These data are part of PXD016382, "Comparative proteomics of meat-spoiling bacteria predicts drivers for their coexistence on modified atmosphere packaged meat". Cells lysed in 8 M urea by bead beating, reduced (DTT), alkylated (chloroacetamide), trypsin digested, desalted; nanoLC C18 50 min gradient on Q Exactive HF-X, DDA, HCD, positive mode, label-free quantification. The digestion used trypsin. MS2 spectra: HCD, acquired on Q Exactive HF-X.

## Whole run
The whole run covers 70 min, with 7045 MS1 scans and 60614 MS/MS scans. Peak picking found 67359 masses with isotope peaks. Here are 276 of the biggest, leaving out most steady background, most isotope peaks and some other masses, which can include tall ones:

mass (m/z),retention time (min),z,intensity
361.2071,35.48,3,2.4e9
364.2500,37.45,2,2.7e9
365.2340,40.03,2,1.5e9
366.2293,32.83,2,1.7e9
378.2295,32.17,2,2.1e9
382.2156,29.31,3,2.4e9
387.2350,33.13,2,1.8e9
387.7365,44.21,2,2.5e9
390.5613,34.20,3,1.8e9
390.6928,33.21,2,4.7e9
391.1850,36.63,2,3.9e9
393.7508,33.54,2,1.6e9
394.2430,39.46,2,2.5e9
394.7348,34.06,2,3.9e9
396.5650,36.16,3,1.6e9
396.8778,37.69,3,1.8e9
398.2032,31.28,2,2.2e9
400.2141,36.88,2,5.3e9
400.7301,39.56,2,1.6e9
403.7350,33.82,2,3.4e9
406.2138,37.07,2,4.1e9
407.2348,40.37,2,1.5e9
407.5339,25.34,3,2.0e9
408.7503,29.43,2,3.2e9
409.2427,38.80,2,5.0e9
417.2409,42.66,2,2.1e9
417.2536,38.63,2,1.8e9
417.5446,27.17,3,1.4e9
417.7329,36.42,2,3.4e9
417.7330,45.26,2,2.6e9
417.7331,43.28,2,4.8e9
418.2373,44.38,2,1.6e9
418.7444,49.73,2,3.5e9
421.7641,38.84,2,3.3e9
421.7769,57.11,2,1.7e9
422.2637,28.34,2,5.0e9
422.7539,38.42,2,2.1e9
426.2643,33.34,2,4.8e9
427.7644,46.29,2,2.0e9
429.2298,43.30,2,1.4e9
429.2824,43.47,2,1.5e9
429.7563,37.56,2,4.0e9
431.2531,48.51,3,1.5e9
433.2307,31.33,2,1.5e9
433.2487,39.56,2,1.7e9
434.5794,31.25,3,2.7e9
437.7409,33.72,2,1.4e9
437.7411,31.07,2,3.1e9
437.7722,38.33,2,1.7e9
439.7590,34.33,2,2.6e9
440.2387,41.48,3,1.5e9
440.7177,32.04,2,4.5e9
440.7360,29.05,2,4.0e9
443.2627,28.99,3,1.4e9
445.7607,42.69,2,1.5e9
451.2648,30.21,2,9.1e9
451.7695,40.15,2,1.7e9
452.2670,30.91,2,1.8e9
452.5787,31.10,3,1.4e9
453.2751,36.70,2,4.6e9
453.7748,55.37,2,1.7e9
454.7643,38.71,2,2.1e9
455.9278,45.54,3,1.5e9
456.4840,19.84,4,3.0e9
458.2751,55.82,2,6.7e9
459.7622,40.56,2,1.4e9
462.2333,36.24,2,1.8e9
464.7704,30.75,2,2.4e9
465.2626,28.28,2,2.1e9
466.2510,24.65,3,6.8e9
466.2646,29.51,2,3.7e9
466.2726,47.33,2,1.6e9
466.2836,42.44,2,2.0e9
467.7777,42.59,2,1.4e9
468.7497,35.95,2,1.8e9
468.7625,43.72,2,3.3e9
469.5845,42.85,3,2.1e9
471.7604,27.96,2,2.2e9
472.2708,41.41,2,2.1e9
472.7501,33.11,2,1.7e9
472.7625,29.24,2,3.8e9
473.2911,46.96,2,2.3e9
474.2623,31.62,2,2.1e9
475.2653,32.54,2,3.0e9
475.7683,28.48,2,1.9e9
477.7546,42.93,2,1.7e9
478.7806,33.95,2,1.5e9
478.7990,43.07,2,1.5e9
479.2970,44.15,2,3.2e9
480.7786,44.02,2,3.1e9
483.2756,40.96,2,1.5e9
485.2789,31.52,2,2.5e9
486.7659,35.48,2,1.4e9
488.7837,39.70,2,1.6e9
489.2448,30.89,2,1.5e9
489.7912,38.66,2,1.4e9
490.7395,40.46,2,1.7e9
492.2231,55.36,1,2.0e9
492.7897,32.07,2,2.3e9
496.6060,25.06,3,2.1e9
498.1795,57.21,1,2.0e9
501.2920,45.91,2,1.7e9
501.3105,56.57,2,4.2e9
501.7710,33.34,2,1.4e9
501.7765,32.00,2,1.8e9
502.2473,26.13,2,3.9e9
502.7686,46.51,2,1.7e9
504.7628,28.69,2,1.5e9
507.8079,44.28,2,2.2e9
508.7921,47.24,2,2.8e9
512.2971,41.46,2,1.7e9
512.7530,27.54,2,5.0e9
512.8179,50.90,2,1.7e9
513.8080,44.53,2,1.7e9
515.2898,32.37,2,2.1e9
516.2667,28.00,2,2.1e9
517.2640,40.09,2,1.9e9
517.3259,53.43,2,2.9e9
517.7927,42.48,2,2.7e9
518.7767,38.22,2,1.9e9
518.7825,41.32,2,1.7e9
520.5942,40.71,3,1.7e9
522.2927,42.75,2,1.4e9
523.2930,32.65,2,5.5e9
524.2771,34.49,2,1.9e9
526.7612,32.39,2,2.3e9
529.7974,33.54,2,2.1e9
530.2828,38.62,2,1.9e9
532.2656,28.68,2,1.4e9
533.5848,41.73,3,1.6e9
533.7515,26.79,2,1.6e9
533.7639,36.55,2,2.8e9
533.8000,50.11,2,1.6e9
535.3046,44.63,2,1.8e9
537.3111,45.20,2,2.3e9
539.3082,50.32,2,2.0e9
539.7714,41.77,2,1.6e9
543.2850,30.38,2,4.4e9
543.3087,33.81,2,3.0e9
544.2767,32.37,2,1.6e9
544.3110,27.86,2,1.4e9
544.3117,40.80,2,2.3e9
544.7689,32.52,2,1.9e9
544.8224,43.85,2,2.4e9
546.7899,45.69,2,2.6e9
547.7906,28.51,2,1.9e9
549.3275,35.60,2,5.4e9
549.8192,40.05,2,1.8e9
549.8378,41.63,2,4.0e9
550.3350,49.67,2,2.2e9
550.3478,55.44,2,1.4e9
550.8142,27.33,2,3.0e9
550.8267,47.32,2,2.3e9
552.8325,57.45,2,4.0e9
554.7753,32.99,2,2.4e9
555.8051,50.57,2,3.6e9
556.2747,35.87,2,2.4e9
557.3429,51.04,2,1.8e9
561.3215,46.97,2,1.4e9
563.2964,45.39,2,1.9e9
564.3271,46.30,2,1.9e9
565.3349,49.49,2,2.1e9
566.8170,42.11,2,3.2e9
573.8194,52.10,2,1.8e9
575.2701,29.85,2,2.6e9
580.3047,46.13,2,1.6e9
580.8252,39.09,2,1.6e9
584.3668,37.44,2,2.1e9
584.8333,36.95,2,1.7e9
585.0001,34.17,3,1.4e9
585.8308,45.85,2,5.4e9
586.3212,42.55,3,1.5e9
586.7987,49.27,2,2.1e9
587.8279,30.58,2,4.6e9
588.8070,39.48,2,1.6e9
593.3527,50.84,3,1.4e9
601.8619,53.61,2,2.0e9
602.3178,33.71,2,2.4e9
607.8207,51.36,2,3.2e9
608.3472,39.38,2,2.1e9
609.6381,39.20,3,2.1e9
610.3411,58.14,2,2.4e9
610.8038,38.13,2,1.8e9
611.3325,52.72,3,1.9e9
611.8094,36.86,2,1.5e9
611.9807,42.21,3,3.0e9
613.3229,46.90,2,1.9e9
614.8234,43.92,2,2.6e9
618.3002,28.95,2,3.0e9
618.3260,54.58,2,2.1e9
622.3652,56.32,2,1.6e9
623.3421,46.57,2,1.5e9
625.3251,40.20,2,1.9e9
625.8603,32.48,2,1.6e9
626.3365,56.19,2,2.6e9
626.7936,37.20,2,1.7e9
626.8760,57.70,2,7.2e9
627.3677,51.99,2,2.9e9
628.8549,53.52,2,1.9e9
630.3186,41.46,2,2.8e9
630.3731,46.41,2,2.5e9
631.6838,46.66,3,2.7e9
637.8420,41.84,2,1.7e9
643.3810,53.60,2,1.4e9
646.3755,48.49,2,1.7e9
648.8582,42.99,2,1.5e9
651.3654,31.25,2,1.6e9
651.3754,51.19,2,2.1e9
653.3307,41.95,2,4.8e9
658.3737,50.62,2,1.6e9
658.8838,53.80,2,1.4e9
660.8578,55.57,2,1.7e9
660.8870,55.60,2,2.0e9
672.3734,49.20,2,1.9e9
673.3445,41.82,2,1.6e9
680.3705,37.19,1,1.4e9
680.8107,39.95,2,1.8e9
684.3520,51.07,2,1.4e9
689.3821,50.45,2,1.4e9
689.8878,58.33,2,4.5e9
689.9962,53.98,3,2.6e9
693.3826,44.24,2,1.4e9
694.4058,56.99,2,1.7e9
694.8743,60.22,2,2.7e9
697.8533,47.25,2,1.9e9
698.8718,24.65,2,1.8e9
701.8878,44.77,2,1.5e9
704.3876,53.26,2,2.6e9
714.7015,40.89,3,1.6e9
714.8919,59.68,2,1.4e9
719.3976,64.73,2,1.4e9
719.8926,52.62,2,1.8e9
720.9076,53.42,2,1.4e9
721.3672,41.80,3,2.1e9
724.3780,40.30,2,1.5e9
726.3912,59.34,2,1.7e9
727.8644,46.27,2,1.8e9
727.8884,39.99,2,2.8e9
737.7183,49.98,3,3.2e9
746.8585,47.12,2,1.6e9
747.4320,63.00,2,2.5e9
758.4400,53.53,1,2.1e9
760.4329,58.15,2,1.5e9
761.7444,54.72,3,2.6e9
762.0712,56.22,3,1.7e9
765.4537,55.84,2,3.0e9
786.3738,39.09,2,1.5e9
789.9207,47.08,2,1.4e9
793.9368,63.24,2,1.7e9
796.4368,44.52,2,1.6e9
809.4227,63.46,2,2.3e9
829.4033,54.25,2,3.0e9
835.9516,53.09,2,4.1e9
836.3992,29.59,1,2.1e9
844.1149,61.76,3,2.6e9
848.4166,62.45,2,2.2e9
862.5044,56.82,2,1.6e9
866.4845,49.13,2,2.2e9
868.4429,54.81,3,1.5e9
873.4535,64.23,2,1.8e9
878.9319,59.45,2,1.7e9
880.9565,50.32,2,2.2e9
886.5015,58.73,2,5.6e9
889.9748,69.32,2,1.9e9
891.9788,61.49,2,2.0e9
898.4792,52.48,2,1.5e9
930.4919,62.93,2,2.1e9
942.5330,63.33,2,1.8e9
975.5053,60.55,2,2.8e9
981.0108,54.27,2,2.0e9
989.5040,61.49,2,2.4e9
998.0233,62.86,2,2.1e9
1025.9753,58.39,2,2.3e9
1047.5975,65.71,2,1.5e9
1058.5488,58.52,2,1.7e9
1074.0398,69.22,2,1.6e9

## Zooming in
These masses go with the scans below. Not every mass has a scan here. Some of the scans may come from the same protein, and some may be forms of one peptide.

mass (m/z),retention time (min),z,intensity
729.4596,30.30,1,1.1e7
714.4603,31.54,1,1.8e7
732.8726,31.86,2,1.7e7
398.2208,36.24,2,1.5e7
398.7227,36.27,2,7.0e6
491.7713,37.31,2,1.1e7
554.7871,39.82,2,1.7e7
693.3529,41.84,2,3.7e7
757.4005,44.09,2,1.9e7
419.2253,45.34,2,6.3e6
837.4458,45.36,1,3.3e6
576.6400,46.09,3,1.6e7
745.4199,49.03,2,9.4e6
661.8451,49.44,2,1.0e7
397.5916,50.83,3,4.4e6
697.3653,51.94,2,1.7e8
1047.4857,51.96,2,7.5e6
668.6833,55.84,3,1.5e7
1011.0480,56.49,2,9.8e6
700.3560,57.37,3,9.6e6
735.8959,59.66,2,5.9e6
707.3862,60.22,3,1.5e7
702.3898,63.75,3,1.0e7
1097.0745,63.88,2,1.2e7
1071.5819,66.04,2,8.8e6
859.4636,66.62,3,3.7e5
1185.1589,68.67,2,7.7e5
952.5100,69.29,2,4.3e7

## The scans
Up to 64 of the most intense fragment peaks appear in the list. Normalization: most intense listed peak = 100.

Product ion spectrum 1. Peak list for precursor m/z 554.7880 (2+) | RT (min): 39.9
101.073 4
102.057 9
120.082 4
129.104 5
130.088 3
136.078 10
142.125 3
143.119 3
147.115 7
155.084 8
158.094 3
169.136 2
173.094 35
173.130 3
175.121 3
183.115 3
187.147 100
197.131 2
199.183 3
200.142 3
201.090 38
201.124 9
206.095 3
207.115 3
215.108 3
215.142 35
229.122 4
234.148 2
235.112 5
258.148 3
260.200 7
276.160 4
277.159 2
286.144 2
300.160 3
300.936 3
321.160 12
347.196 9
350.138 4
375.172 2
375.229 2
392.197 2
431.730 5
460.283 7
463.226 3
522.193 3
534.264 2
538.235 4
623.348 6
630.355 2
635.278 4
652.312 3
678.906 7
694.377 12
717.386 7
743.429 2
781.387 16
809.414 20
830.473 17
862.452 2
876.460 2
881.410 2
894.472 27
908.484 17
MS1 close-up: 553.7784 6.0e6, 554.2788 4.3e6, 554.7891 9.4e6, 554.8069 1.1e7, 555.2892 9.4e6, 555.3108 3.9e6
Fragment matches:
y1	147.12
y2	276.16
y3	347.20
y4	460.28
y5	623.35
y7	809.41
y8	908.48
b2	201.09
b3	300.16
y1-H2O	129.10
y1-NH3	130.09
y2-H2O	258.15
a2	173.09
int(VDA)	286.14
int(DAY)	350.14
int(DAYL)	463.23
Imm-E	102.06
Imm-Y	136.08
Peptide: AEVDAYLAEK
Estimated probability: 99%
Other possibilities: none close
From: Metal-dependent carboxypeptidase (C122C_0573, A0ABM9V0R6)

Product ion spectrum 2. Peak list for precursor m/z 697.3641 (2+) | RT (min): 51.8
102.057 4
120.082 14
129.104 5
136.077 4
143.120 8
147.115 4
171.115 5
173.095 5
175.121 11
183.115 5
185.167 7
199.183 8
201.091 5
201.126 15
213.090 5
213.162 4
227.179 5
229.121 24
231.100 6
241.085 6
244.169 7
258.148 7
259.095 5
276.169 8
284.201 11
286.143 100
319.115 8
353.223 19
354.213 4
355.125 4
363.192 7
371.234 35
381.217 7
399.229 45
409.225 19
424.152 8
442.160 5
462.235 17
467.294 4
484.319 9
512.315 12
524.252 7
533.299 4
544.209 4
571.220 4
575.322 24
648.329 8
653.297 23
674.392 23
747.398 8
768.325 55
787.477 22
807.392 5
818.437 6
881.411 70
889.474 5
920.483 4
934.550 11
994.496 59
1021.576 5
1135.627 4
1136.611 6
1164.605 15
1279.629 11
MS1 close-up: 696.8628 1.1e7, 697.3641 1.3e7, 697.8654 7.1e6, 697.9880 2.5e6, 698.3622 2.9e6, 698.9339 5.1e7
Fragment matches:
y1	175.12
y2	276.17
y4	462.24
y5	575.32
y6	674.39
y7	787.48
y8	934.55
y9	1021.58
y10	1135.63
b2	259.10
b2-H2O	241.09
b3-H2O	355.13
b4-H2O	442.16
a1	102.06
a2	231.10
Imm-F	120.08
Peptide: EENSFLVLGETR
Estimated probability: 99%
Other possibilities: none close
From: tRNA N6-adenosine threonylcarbamoyltransferase (tsaD, A0A9Q3SWW3)
Looks chimeric with: IDGLLIDEDYAR [z=2] - b2 229.12, b3 286.14, b4 399.23, y3 409.23, b5 512.32, y4 524.25, y5 653.30, y6 768.33, y7 881.41, y8 994.50, y10 1164.61, y11 1279.63

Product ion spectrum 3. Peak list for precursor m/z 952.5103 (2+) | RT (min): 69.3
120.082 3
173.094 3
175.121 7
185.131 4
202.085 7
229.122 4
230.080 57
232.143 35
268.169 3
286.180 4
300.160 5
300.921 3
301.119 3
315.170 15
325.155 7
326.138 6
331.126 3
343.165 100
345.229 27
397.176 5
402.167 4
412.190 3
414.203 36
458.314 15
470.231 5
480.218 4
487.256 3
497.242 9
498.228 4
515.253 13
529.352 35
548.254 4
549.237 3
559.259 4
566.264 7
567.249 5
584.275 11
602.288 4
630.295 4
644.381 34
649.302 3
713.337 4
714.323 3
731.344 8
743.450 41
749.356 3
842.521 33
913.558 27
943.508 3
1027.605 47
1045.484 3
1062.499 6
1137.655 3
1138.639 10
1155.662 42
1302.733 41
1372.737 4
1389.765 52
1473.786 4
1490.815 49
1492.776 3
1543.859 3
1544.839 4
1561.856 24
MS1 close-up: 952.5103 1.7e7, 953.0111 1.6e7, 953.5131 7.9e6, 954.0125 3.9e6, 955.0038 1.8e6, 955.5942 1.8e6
Fragment matches:
y1	175.12
y2	232.14
y3	345.23
y4	458.31
y5	529.35
y6	644.38
y7	743.45
y8	842.52
y9	913.56
y10	1027.61
y11	1155.66
y12	1302.73
y13	1389.77
y14	1490.82
y15	1561.86
b2	230.08
b3	343.17
b4	414.20
b5	515.25
b6	602.29
b7	749.36
b10	1062.50
y11-H2O	1137.66
y11-NH3	1138.64
y13-NH3	1372.74
y14-NH3	1473.79
y15-NH3	1544.84
b3-H2O	325.16
b3-NH3	326.14
b4-NH3	397.18
b5-H2O	497.24
b5-NH3	498.23
b6-H2O	584.28
b7-H2O	731.34
a2	202.09
a3	315.17
a5	487.26
prec-H2O^2	943.51
int(AT)	173.09
int(LA)	185.13
int(DL)	229.12
int(LAT-H2O)	268.17
int(LAT)	286.18
int(DLA)	300.16
Imm-F	120.08
Peptide: NDLATSFQNAVVDALLGR
Estimated probability: 99%
Other possibilities: none close
From: tRNA N6-adenosine threonylcarbamoyltransferase (tsaD, A0A9Q3SWW3)

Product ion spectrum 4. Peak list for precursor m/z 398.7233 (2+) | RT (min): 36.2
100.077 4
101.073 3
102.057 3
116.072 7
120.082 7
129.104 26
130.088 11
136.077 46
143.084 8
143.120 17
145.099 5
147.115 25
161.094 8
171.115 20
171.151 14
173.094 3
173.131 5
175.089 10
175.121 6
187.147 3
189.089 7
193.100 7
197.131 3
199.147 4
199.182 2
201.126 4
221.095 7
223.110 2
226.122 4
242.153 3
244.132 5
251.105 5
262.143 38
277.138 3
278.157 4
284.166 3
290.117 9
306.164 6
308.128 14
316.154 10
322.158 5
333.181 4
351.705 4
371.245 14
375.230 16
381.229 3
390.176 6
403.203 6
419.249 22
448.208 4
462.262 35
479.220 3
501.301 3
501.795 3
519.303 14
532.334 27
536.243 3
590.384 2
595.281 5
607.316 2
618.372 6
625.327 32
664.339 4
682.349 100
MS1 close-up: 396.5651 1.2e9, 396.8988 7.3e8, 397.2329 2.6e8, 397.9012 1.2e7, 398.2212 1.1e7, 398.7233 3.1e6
Fragment matches:
y1	147.12
y2	262.14
y3	375.23
y4	462.26
y5	625.33
y6	682.35
b2	171.12
y1-H2O	129.10
y1-NH3	130.09
y2-H2O	244.13
y5-H2O	607.32
y6-H2O	664.34
b4-H2O	403.20
a2	143.12
int(SL-CO)	173.13
int(GY-CO)	193.10
int(SL)	201.13
int(GY)	221.10
int(YS-CO)	223.11
int(YS)	251.11
int(GYS-H2O)	290.12
int(GYS)	308.13
int(SLD)	316.15
int(YSLD)	479.22
Imm-Y	136.08
Peptide: LGYSLDK as its M+1 isotope
Estimated probability: 99%
Other possibilities: none close
From: Metal-dependent carboxypeptidase (C122C_0573, A0ABM9V0R6)

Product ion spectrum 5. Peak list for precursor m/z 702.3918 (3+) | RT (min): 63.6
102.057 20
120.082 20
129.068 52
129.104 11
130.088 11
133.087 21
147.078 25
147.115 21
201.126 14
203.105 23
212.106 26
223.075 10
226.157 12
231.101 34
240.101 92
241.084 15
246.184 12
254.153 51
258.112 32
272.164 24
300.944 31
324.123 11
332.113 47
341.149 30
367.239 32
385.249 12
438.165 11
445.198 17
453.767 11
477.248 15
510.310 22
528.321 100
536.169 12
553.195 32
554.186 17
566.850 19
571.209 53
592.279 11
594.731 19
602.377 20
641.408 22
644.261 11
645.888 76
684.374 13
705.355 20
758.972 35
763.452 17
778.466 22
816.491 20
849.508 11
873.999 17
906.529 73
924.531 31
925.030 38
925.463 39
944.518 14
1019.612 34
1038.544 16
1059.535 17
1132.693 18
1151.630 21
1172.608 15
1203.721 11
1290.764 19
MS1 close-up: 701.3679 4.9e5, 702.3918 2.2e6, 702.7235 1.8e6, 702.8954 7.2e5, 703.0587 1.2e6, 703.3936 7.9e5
Fragment matches:
y1	147.12
y2	246.18
y5	528.32
y6	641.41
y7	778.47
y8	849.51
y9	906.53
y9^2	453.77
y10	1019.61
y10^2	510.31
y11	1132.69
y11^2	566.85
y12	1203.72
y12^2	602.38
y13	1290.76
y13^2	645.89
y15^2	758.97
y16^2	816.49
y17^2	874.00
y18^2	924.53
b2	258.11
y1-H2O	129.10
y1-NH3	130.09
b2-H2O	240.10
b2-NH3	241.08
b3-H2O	341.15
b5-H2O	571.21
a1	102.06
int(GA)	129.07
int(LS)	201.13
int(LSA-H2O)	254.15
int(LSA)	272.16
int(TDN[Deamidated])	332.11
int(LLSA)	385.25
int(TDN[Deamidated]L)	445.20
y18^2 isotope	925.03
Peptide: EQTDN[Deamidated]LLSALLGAHLPGQVK
Estimated probability: 99%
Other possibilities: none close
From: Homoserine kinase (thrB, A0A9Q3SXY0)

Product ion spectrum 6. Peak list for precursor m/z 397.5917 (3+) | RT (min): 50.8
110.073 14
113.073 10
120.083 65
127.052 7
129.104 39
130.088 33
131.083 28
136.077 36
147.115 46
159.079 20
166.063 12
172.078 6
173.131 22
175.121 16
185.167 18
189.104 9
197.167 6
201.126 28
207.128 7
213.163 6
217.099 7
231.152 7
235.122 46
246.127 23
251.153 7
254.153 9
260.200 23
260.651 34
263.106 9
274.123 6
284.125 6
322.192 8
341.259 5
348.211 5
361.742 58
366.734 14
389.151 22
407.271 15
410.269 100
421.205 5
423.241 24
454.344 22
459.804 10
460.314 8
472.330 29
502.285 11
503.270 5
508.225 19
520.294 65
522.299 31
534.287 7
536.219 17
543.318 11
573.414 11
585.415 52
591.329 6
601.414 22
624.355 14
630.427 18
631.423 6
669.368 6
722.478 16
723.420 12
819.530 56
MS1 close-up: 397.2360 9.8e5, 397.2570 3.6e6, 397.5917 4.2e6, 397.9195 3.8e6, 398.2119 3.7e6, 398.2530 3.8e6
Fragment matches:
y1	175.12
y4	472.33
y5	585.42
y6	722.48
y6^2	361.74
y7	819.53
y7^2	410.27
y8^2	459.80
b2	159.08
b3-H2O	254.15
a2	131.08
int(HLA)	322.19
Imm-H	110.07
Peptide: ASLVPHLAIIR as its M+1 isotope
Estimated probability: 99%
Other possibilities: none close
From: Homoserine kinase (thrB, A0A9Q3SXY0)

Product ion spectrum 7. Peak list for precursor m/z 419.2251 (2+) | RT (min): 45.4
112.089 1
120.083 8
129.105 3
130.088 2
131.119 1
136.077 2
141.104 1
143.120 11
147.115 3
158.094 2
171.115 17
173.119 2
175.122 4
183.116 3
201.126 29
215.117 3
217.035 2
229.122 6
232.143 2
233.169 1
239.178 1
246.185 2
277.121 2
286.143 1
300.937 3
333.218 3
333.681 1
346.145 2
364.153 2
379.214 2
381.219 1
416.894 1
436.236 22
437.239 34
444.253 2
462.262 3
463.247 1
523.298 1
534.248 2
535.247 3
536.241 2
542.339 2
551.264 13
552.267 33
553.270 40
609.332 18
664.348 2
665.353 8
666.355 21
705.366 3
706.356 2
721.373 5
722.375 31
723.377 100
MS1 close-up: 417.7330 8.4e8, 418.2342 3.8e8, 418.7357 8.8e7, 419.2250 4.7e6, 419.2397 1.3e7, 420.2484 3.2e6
Fragment matches:
y1	147.12
y2	246.19
y3	333.22
y4	462.26
y5	609.33
b2	229.12
y1-H2O	129.11
y1-NH3	130.09
y4-H2O	444.25
a2	201.13
Imm-F	120.08
Peptide: DLFESVK
Estimated probability: 90%
Other possibilities: none close
From: Metal-dependent carboxypeptidase (C122C_0573, A0ABM9V0R6)

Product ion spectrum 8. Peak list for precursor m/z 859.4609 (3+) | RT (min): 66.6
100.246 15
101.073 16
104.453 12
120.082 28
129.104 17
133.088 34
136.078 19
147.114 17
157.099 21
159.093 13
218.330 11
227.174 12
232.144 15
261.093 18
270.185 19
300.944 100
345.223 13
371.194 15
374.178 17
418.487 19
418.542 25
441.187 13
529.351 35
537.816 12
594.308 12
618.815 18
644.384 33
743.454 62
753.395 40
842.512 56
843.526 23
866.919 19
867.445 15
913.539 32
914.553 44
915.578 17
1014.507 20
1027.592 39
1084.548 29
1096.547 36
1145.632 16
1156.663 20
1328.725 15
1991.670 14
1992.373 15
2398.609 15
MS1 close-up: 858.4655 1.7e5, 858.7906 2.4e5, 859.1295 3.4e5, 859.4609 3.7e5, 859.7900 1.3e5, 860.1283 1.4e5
Fragment matches:
y2	232.14
y3	345.22
y5	529.35
y6	644.38
y7	743.45
y8	842.51
y9	913.54
y10	1027.59
b10	1084.55
b16^2	866.92
b19-H2O^2	1014.51
int(AVV)	270.19
Imm-Q	101.07
Imm-F	120.08
Peptide: GETINRNDLATSFQNAVVDALLGR as its M+2 isotope
Estimated probability: 90%
Other possibilities: none close
From: tRNA N6-adenosine threonylcarbamoyltransferase (tsaD, A0A9Q3SWW3)

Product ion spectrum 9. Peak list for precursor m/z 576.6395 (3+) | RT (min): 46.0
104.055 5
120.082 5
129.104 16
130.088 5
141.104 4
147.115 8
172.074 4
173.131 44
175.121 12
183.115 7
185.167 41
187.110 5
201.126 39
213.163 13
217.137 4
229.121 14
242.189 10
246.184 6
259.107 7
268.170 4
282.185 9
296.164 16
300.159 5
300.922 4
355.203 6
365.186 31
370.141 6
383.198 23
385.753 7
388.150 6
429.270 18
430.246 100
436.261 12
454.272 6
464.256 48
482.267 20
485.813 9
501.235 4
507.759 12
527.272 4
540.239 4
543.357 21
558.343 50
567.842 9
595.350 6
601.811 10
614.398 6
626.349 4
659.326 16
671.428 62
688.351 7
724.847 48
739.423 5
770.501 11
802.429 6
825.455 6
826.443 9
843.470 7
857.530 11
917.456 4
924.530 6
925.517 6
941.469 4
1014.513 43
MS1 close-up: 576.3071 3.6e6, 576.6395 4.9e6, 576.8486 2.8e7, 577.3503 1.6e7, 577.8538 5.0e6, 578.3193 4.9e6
Fragment matches:
y1	175.12
y6	802.43
y7	917.46
y8	1014.51
y8^2	507.76
b2	213.16
a2	185.17
Imm-F	120.08
Peptide: LVESGNIPDETFLHR as its M+1 isotope
Estimated probability: 65%
Other possibilities: none close
From: Metal-dependent carboxypeptidase (C122C_0573, A0ABM9V0R6), if the peptide is right

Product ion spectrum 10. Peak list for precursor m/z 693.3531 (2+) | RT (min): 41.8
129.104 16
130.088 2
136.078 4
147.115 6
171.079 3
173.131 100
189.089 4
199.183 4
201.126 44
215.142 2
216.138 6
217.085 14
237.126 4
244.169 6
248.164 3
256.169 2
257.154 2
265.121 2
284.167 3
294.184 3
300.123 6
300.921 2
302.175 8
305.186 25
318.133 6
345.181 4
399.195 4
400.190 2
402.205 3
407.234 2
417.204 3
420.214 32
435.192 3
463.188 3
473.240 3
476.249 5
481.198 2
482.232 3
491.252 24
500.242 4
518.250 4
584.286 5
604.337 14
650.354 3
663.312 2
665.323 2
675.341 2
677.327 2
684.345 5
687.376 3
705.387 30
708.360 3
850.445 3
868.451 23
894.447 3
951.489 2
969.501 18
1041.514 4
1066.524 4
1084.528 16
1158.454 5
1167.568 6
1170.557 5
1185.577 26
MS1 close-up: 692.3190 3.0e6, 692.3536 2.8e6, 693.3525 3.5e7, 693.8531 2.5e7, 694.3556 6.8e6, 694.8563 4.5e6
Fragment matches:
y1	147.12
y2	244.17
y3	407.23
y6	708.36
y7	894.45
y8	1041.51
y9	1170.56
b2	216.14
b3	345.18
y1-H2O	129.10
y1-NH3	130.09
b7-NH3^2	417.20
prec-H2O^2	684.35
Imm-Y	136.08
Peptide: SKEFWTAEYPK
Estimated probability: 90%
Other possibilities: none close
From: Metal-dependent carboxypeptidase (C122C_0573, A0ABM9V0R6)

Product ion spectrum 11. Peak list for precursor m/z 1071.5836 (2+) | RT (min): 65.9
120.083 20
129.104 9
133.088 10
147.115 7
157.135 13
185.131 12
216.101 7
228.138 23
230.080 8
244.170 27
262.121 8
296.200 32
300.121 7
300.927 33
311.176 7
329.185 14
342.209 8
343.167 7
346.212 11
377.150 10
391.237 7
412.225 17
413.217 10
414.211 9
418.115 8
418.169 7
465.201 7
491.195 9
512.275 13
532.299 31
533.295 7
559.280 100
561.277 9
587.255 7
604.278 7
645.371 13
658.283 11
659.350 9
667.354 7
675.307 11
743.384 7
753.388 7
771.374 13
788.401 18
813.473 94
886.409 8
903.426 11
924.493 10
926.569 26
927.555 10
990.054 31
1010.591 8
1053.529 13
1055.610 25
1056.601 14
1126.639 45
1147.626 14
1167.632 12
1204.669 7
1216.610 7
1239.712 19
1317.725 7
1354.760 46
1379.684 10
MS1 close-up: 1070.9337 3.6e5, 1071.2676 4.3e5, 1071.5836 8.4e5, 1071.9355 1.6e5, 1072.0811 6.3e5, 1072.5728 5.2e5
Fragment matches:
y1	147.12
y3	346.21
y4	532.30
y5	645.37
y7	813.47
y8	926.57
y9	1055.61
y10	1126.64
y11	1239.71
y12	1354.76
b2	185.13
b5	561.28
b6	675.31
b7	788.40
b8	903.43
b11	1216.61
y1-H2O	129.10
y3-NH3	329.19
b6-NH3	658.28
b7-NH3	771.37
b8-NH3	886.41
a2	157.14
int(IDL)	342.21
int(DNI)	343.17
int(FND)	377.15
int(FNDN)	491.20
Imm-F	120.08
Peptide: AIFNDNIDLAELPALWQAK
Estimated probability: 99%
Other possibilities: none close
From: Metal-dependent carboxypeptidase (C122C_0573, A0ABM9V0R6)

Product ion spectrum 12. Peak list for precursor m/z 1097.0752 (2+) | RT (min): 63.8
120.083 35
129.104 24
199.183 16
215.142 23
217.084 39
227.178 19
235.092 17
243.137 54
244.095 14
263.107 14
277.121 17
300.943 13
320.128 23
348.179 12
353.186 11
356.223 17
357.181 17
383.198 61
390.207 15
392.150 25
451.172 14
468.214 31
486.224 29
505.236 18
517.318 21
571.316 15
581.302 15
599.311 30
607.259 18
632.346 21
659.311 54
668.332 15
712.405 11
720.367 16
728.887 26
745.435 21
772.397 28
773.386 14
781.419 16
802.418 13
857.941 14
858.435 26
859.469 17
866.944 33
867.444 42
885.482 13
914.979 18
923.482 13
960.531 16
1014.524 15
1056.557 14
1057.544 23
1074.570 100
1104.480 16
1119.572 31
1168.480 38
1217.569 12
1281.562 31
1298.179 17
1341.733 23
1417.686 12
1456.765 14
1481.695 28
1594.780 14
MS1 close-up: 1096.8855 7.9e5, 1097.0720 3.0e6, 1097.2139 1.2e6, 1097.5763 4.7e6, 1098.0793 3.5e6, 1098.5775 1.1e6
Fragment matches:
y2	235.09
y3	348.18
y10	1119.57
b5	517.32
b6	632.35
b7	745.44
b8	859.47
b9	960.53
b10	1074.57
b13	1341.73
b14	1456.77
b14^2	728.89
b15^2	802.42
b16^2	866.94
b17^2	923.48
y2-H2O	217.08
b10-H2O	1056.56
b10-NH3	1057.54
b14-NH3^2	720.37
b16-H2O^2	857.94
b16-NH3^2	858.44
b17-NH3^2	914.98
int(ELL)	356.22
int(AGLD)	357.18
int(PGLD)	383.20
int(FEL)	390.21
int(DFE)	392.15
int(LDFE)	505.24
int(PGLDFE)	659.31
Imm-F	120.08
b16^2 isotope	867.44
Peptide: KFAGLDLNTNPGLDFELLES
Estimated probability: 99%
Other possibilities: none close
From: tRNA N6-adenosine threonylcarbamoyltransferase (tsaD, A0A9Q3SWW3)
Looks chimeric with: ELQDIISILGM[Oxidation]DELSDEEK [z=2] - b2 243.14, b4 486.22, b5 599.31, y5 607.26, y10 1168.48, y11 1281.56

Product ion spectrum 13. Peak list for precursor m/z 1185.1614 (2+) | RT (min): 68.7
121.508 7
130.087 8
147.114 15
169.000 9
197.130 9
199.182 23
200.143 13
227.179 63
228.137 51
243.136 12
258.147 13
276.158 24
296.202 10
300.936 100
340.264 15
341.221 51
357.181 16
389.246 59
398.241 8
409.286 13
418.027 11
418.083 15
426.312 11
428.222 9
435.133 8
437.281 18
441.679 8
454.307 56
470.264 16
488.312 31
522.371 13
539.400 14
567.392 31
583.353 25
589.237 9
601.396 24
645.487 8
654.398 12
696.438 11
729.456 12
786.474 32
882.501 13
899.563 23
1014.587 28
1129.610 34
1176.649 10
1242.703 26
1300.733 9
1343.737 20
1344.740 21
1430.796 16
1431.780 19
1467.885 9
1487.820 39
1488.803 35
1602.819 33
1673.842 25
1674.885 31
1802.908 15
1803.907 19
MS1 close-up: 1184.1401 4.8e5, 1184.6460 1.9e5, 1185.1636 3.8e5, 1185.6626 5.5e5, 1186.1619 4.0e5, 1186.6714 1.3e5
Fragment matches:
y1	147.11
y2	276.16
y3	389.25
y4	488.31
y5	601.40
y6	729.46
y7	786.47
y8	899.56
y9	1014.59
y10	1129.61
y11	1242.70
y12	1343.74
y13	1430.80
y14	1487.82
y15	1602.82
y16	1673.84
y17	1802.91
b2	227.18
b3	340.26
b4	454.31
b5	567.39
b6	696.44
b8	882.50
y1-NH3	130.09
y2-H2O	258.15
b4-NH3	437.28
a2	199.18
a4	426.31
a5	539.40
prec-NH3^2	1176.65
int(IN-CO)	200.14
int(IN)	228.14
int(LE)	243.14
int(LIN)	341.22
int(NLE)	357.18
int(GQLV)	398.24
int(INLE)	470.26
y12 isotope	1344.74
y17 isotope	1803.91
Peptide: LLINLEADGSTLDDLGQLVLEK
Estimated probability: 99%
Other possibilities: none close
From: Metal-dependent carboxypeptidase (C122C_0573, A0ABM9V0R6)

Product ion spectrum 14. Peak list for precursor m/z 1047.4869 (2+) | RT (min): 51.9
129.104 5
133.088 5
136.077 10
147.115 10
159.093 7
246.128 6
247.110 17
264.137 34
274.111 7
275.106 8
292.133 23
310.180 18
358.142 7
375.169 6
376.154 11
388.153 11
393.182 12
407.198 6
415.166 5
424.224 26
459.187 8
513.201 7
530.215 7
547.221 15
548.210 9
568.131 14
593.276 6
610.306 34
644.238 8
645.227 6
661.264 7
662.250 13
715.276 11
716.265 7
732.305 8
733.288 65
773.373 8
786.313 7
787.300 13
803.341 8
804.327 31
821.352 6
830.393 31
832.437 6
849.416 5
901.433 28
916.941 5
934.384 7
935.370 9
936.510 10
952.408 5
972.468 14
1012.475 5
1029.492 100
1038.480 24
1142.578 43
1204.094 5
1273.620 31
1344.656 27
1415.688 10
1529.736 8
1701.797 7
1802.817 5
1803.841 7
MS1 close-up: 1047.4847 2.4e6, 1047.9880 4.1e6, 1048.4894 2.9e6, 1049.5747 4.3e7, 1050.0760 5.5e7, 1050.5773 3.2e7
Fragment matches:
y1	147.12
y2	310.18
y3	424.22
y4	610.31
y5	773.37
y6	830.39
y7	901.43
y8	972.47
y9	1029.49
y10	1142.58
y11	1273.62
y12	1344.66
y13	1415.69
y14	1529.74
y16	1701.80
b2	292.13
b3	393.18
b8	821.35
y1-H2O	129.10
y3-NH3	407.20
y4-NH3	593.28
b2-NH3	275.11
b3-H2O	375.17
b3-NH3	376.15
b5-H2O	547.22
b5-NH3	548.21
b6-H2O	661.26
b6-NH3	662.25
b7-H2O	732.31
b7-NH3	733.29
b8-H2O	803.34
b8-NH3	804.33
b9-H2O	934.38
b9-NH3	935.37
a2	264.14
prec-H2O^2	1038.48
int(GDNA)	358.14
int(TGDN)	388.15
Imm-Y	136.08
Imm-W	159.09
Peptide: QYTGDNAAMIGAAGYWNYK
Estimated probability: 99%
Other possibilities: none close
From: tRNA N6-adenosine threonylcarbamoyltransferase (tsaD, A0A9Q3SWW3)

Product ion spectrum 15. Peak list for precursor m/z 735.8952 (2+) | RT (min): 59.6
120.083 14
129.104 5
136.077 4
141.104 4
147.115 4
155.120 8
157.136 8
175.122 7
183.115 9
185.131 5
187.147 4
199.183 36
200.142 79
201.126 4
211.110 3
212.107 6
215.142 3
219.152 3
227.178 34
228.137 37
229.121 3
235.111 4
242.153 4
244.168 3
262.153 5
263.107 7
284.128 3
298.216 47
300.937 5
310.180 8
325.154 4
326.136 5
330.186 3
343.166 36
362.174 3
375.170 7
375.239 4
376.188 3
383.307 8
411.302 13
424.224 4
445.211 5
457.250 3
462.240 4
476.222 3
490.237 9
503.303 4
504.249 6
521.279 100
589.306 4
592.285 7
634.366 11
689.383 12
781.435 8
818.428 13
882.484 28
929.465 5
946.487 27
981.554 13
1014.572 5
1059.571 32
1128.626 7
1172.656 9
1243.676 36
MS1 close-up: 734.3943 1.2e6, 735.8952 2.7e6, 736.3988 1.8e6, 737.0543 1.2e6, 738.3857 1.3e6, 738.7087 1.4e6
Fragment matches:
y1	147.12
y2	310.18
y3	424.22
y4	521.28
y5	634.37
y6	781.44
y7	882.48
y8	981.55
y9	1128.63
b2	228.14
b3	343.17
b4	490.24
b5	589.31
y1-H2O	129.10
y4-NH3	504.25
b2-NH3	211.11
b3-H2O	325.15
b3-NH3	326.14
a2	200.14
a4	462.24
int(VT-H2O)	183.12
int(VT)	201.13
int(PN)	212.11
int(ID)	229.12
int(DF-CO)	235.11
int(DF)	263.11
int(DFV)	362.17
int(PNY)	375.17
Imm-F	120.08
Imm-Y	136.08
Peptide: NIDFVTFIPNYK
Estimated probability: 99%
Other possibilities: none close
From: Homoserine kinase (thrB, A0A9Q3SXY0)

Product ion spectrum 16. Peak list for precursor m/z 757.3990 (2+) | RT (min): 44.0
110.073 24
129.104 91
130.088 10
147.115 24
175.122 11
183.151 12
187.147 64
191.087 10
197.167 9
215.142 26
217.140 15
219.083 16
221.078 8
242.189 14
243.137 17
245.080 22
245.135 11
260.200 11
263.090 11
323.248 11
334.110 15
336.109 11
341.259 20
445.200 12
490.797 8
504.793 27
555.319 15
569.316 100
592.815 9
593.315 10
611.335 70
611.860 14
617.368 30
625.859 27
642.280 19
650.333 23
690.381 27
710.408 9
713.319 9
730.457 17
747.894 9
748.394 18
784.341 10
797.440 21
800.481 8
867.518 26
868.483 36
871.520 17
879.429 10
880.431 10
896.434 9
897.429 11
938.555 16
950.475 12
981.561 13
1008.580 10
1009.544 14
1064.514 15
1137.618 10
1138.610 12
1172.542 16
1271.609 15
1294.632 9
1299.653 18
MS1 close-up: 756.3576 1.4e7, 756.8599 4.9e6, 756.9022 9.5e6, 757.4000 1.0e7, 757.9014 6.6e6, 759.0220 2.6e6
Fragment matches:
y1	147.12
y2	260.20
y6	617.37
y7	730.46
y8	867.52
y9	938.56
y11^2	592.82
y12	1299.65
y12^2	650.33
b2	215.14
b4	445.20
b7	784.34
b8	897.43
y1-H2O	129.10
y1-NH3	130.09
y2-H2O	242.19
a2	187.15
prec-H2O^2	748.39
Imm-H	110.07
y11^2 isotope	593.32
Peptide: TIDDMAHLGQATIK
Estimated probability: 60%
Other possibilities: TIDDMAHIGQATIK (35%)
Mass alone cannot separate the I and L versions.
From: tRNA N6-adenosine threonylcarbamoyltransferase (tsaD, A0A9Q3SWW3)
Looks chimeric with: MLEGTIASVPPQGGR [z=2] - y1 175.12, b2 245.14, y6 611.34, y7 710.41, y8 797.44, y10 981.56

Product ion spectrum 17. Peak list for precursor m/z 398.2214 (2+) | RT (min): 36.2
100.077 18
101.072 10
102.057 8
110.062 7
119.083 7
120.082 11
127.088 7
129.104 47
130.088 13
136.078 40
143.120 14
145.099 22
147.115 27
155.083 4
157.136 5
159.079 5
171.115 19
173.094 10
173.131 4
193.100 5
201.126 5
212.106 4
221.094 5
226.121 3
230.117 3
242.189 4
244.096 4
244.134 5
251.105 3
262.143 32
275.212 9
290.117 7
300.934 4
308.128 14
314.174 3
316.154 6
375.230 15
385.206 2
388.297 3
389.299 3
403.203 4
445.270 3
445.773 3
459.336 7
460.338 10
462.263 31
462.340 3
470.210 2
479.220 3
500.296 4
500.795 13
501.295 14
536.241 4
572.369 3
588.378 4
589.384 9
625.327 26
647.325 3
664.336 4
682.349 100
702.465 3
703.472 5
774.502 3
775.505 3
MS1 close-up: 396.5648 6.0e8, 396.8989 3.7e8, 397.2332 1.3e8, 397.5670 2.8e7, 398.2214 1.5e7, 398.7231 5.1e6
Fragment matches:
y1	147.12
y2	262.14
y3	375.23
y4	462.26
y5	625.33
y6	682.35
b2	171.12
y1-H2O	129.10
y1-NH3	130.09
y2-H2O	244.13
y6-H2O	664.34
b4-H2O	403.20
a2	143.12
int(SL-CO)	173.13
int(GY-CO)	193.10
int(SL)	201.13
int(GY)	221.09
int(YS)	251.11
int(GYS-H2O)	290.12
int(GYS)	308.13
int(SLD)	316.15
int(YSLD)	479.22
Imm-Y	136.08
Peptide: LGYSLDK
Estimated probability: 98%
Other possibilities: none close
From: Metal-dependent carboxypeptidase (C122C_0573, A0ABM9V0R6)

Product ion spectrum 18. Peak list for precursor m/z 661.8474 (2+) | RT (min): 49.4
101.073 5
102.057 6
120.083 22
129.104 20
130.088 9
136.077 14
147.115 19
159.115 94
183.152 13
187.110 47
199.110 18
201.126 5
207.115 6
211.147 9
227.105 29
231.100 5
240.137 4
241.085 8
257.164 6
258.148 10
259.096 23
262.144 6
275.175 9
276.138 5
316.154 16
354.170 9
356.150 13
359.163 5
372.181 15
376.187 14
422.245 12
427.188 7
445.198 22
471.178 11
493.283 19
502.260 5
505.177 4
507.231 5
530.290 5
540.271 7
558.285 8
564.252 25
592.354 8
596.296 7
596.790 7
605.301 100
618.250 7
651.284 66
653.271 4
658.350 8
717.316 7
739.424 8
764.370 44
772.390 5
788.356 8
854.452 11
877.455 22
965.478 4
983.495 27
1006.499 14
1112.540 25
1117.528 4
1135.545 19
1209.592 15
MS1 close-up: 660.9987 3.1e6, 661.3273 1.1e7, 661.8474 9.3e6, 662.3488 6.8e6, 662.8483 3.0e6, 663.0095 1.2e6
Fragment matches:
y1	147.12
y2	275.18
y3	422.25
y4	493.28
y5	592.35
y6	739.42
y7	854.45
y8	983.50
y9	1112.54
y10	1209.59
y10^2	605.30
b2	211.15
y1-H2O	129.10
y1-NH3	130.09
y2-H2O	257.16
y2-NH3	258.15
y8-H2O	965.48
y10-H2O^2	596.30
y10-NH3^2	596.79
a2	183.15
int(PEE)	356.15
int(PEED)	471.18
int(PEEDF)	618.25
int(PEEDFV)	717.32
Imm-Q	101.07
Imm-E	102.06
Imm-F	120.08
Peptide: IPEEDFVAFQK
Estimated probability: 90%
Other possibilities: none close
From: Metal-dependent carboxypeptidase (C122C_0573, A0ABM9V0R6)
Looks chimeric with: SVEELISGMNDK [z=2] - b2 187.11, y2 262.14, b3 316.15, y3 376.19, b4 445.20, y4 507.23, b5 558.29, y5 564.25, y6 651.28, y7 764.37, y8 877.46, y9 1006.50, y10 1135.55

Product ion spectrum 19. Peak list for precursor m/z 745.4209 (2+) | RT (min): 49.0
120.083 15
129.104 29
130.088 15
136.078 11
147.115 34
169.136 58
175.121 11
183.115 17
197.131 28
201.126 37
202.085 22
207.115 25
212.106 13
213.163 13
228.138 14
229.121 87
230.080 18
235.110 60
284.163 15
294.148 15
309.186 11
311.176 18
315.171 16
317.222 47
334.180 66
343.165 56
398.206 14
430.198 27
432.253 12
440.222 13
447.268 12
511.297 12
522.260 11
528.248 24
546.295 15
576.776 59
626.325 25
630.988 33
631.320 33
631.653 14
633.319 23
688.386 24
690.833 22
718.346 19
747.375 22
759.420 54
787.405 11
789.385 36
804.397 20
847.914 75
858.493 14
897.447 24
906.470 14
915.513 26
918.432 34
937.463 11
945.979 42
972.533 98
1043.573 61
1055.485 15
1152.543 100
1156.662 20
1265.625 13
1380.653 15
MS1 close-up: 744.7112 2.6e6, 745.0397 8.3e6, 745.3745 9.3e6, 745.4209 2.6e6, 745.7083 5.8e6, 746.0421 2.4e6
Fragment matches:
y1	175.12
y6	688.39
y7	759.42
y8	858.49
y9	915.51
y10	972.53
y11	1043.57
y12	1156.66
b2	235.11
b3	334.18
b4	447.27
a2	207.12
int(GVA)	228.14
Imm-F	120.08
Peptide: SFVLAGGVAANSQLR
Estimated probability: 99%
Other possibilities: none close
From: tRNA N6-adenosine threonylcarbamoyltransferase (tsaD, A0A9Q3SWW3)
Looks chimeric with: LDNPVSNLDLPHEAGNNDGLK [z=3] - y1 147.12, b2 229.12, y3 317.22, b3 343.17, y4 432.25, b4 440.22, y5 546.30, b6 626.33

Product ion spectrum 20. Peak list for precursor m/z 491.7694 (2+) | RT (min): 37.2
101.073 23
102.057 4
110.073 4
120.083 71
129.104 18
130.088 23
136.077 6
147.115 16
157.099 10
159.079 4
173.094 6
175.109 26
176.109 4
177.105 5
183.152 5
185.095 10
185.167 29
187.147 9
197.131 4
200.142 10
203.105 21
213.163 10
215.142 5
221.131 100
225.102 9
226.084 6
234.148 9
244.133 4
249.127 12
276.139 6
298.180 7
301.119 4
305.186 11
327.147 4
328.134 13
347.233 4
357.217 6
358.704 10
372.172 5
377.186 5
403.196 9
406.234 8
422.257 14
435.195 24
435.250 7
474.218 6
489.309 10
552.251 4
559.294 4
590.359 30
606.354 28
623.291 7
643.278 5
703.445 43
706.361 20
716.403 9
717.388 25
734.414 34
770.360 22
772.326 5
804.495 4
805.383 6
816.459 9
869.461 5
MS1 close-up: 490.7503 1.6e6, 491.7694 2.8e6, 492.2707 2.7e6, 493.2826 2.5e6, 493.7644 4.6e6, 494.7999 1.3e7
Fragment matches:
y1	147.12
y3	305.19
y4	406.23
y6	606.35
y7	734.41
b2	249.13
b3	377.19
y1-H2O	129.10
y1-NH3	130.09
y7-H2O	716.40
y7-NH3	717.39
y7-H2O^2	358.70
b5-H2O	559.29
a2	221.13
int(TG)	159.08
int(FQ)	276.14
Imm-Q	101.07
Imm-F	120.08
Peptide: TFQLSTGTK
Estimated probability: 99%
Other possibilities: none close
From: Metal-dependent carboxypeptidase (C122C_0573, A0ABM9V0R6)

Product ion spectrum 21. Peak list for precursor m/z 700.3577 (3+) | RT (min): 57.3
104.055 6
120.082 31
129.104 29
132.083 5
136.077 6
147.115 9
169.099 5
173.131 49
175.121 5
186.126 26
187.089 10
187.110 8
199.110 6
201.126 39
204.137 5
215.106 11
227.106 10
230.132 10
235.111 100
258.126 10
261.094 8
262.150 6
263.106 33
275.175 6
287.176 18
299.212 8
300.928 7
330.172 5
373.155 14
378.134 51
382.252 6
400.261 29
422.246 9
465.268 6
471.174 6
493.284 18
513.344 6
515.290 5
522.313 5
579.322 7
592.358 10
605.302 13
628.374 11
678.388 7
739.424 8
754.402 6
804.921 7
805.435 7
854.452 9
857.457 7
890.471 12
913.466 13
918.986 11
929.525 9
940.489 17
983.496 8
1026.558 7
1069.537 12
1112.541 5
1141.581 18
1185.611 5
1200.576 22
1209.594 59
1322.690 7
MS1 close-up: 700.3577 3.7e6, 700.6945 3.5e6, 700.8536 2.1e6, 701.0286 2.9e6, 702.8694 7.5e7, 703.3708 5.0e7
Compared with scan 18, the neutral mass is about 776.37 Da heavier. The peaks in common include scan 18's y4, y5, y6, y7, y8, y9, y10 and y10^2.
Fragment matches:
y1	147.12
y2	275.18
y3	422.25
y4	493.28
y5	592.36
y6	739.42
y7	854.45
y8	983.50
y9	1112.54
y10	1209.59
y10^2	605.30
y11	1322.69
y13^2	754.40
y14^2	804.92
y16^2	918.99
b2	263.11
b3	378.13
b8	890.47
y1-H2O	129.10
a2	235.11
int(GK)	186.13
int(PE-CO)	199.11
int(PE)	227.11
int(TGK)	287.18
int(GKI)	299.21
int(DLT)	330.17
int(LTGK)	400.26
int(PEED)	471.17
Imm-F	120.08
Peptide: DFDLTGKIPEEDFVAFQK
Estimated probability: 99%
Other possibilities: none close
From: Metal-dependent carboxypeptidase (C122C_0573, A0ABM9V0R6)

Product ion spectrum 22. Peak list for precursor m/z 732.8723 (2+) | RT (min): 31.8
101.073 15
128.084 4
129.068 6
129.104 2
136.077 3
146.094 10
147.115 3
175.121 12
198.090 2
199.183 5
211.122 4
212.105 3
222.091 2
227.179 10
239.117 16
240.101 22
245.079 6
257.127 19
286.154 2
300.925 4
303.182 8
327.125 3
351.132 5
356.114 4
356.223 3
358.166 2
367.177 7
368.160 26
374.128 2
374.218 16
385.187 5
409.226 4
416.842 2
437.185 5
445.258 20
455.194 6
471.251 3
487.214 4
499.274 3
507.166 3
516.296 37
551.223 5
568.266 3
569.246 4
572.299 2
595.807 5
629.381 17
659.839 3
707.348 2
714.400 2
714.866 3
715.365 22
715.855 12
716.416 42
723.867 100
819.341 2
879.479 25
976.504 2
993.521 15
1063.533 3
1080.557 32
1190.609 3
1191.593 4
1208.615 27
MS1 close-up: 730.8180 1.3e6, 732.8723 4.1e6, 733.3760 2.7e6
Fragment matches:
y1	175.12
y2	303.18
y3	374.22
y4	445.26
y5	516.30
y6	629.38
y7	716.42
y8	879.48
y9	993.52
y10	1080.56
y11	1208.62
b2	257.13
b3	385.19
y2-NH3	286.15
y5-NH3	499.27
y9-NH3	976.50
y10-NH3	1063.53
y11-H2O	1190.61
y11-NH3	1191.59
y11-H2O^2	595.81
y12-H2O^2	659.84
b2-H2O	239.12
b2-NH3	240.10
b3-H2O	367.18
b3-NH3	368.16
b4-NH3	455.19
b7-NH3	819.34
a1	101.07
prec-H2O^2	723.87
Imm-Y	136.08
Peptide: QQQSNYSIAAAQR
Estimated probability: 99%
Other possibilities: none close
From: a variant or close relative of Metal-dependent carboxypeptidase (C122C_0573, A0ABM9V0R6)

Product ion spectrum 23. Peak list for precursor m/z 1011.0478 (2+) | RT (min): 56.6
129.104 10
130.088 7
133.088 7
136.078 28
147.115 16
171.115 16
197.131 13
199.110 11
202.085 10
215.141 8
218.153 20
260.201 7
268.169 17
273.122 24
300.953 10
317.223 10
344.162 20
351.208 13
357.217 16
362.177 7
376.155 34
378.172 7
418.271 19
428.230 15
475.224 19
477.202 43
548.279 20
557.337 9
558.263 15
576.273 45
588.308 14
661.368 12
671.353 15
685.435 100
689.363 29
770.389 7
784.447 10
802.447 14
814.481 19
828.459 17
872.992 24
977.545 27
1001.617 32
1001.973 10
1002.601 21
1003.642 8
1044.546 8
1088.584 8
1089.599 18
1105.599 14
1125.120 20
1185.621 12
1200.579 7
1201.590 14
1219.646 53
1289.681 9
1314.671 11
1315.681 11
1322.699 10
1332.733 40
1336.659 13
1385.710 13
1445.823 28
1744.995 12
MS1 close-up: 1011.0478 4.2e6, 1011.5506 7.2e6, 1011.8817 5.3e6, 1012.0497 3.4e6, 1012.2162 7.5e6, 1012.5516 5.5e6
Fragment matches:
y1	147.12
y2	218.15
y3	317.22
y4	418.27
y7	685.44
y8	814.48
y9	977.55
y10	1105.60
y11	1219.65
y12	1332.73
y13	1445.82
b2	199.11
b3	362.18
b4	477.20
b5	576.27
b6	689.36
b7	802.45
b9	1044.55
b11	1336.66
y1-H2O	129.10
y1-NH3	130.09
y10-NH3	1088.58
b3-H2O	344.16
b5-H2O	558.26
b6-H2O	671.35
a2	171.12
a5	548.28
a6	661.37
int(LT-H2O)	197.13
int(LT)	215.14
int(PGL)	268.17
int(PYD)	376.16
int(YDV)	378.17
int(PYDV)	475.22
int(PYDVL)	588.31
Imm-Y	136.08
Peptide: TPYDVLLNQYEPGLTVAK
Estimated probability: 99%
Other possibilities: none close
From: Metal-dependent carboxypeptidase (C122C_0573, A0ABM9V0R6)

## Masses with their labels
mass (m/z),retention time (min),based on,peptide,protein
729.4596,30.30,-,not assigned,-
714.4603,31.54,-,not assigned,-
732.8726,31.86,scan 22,QQQSNYSIAAAQR,a variant or close relative of Metal-dependent carboxypeptidase (A0ABM9V0R6)
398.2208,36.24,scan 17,LGYSLDK,Metal-dependent carboxypeptidase (A0ABM9V0R6)
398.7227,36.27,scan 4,LGYSLDK as its M+1 isotope,Metal-dependent carboxypeptidase (A0ABM9V0R6)
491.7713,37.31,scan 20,TFQLSTGTK,Metal-dependent carboxypeptidase (A0ABM9V0R6)
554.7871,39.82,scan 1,AEVDAYLAEK,Metal-dependent carboxypeptidase (A0ABM9V0R6)
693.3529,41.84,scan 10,SKEFWTAEYPK,Metal-dependent carboxypeptidase (A0ABM9V0R6)
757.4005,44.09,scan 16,TIDDMAHLGQATIK (I or L uncertain),tsaD
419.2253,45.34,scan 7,DLFESVK,Metal-dependent carboxypeptidase (A0ABM9V0R6)
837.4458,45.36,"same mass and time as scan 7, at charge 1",DLFESVK,Metal-dependent carboxypeptidase (A0ABM9V0R6)
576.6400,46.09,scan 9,LVESGNIPDETFLHR as its M+1 isotope (uncertain),"Metal-dependent carboxypeptidase (A0ABM9V0R6), if the peptide is right"
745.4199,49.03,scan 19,SFVLAGGVAANSQLR,tsaD
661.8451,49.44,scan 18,IPEEDFVAFQK,Metal-dependent carboxypeptidase (A0ABM9V0R6)
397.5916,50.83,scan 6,ASLVPHLAIIR as its M+1 isotope,thrB
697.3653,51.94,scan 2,EENSFLVLGETR,tsaD
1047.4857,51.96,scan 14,QYTGDNAAMIGAAGYWNYK,tsaD
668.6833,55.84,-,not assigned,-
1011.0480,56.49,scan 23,TPYDVLLNQYEPGLTVAK,Metal-dependent carboxypeptidase (A0ABM9V0R6)
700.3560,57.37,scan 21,DFDLTGKIPEEDFVAFQK,Metal-dependent carboxypeptidase (A0ABM9V0R6)
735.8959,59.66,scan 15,NIDFVTFIPNYK,thrB
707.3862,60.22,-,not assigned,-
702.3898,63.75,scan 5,EQTDN[Deamidated]LLSALLGAHLPGQVK,thrB
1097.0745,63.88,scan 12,KFAGLDLNTNPGLDFELLES,tsaD
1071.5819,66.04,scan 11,AIFNDNIDLAELPALWQAK,Metal-dependent carboxypeptidase (A0ABM9V0R6)
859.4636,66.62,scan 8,GETINRNDLATSFQNAVVDALLGR as its M+2 isotope,tsaD
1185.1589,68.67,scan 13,LLINLEADGSTLDDLGQLVLEK,Metal-dependent carboxypeptidase (A0ABM9V0R6)
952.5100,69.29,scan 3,NDLATSFQNAVVDALLGR,tsaD

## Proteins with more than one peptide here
- Scans 1, 4, 7, 10, 11, 13, 17, 18, 20, 21, 22 and 23: 11 peptides of Metal-dependent carboxypeptidase (C122C_0573, A0ABM9V0R6) or of its close relatives. Scan 9 may belong here too.
- Scans 2, 3, 8, 12, 14, 16 and 19: 7 peptides of tRNA N6-adenosine threonylcarbamoyltransferase (tsaD, A0A9Q3SWW3). These scans cover residues 147-158, 182-195, 228-251, 263-277, 298-316 and 319-338 of its 338 residues.
- Scans 5, 6 and 15: 3 peptides of Homoserine kinase (thrB, A0A9Q3SXY0). These scans cover residues 154-165, 221-231 and 258-277 of its 293 residues.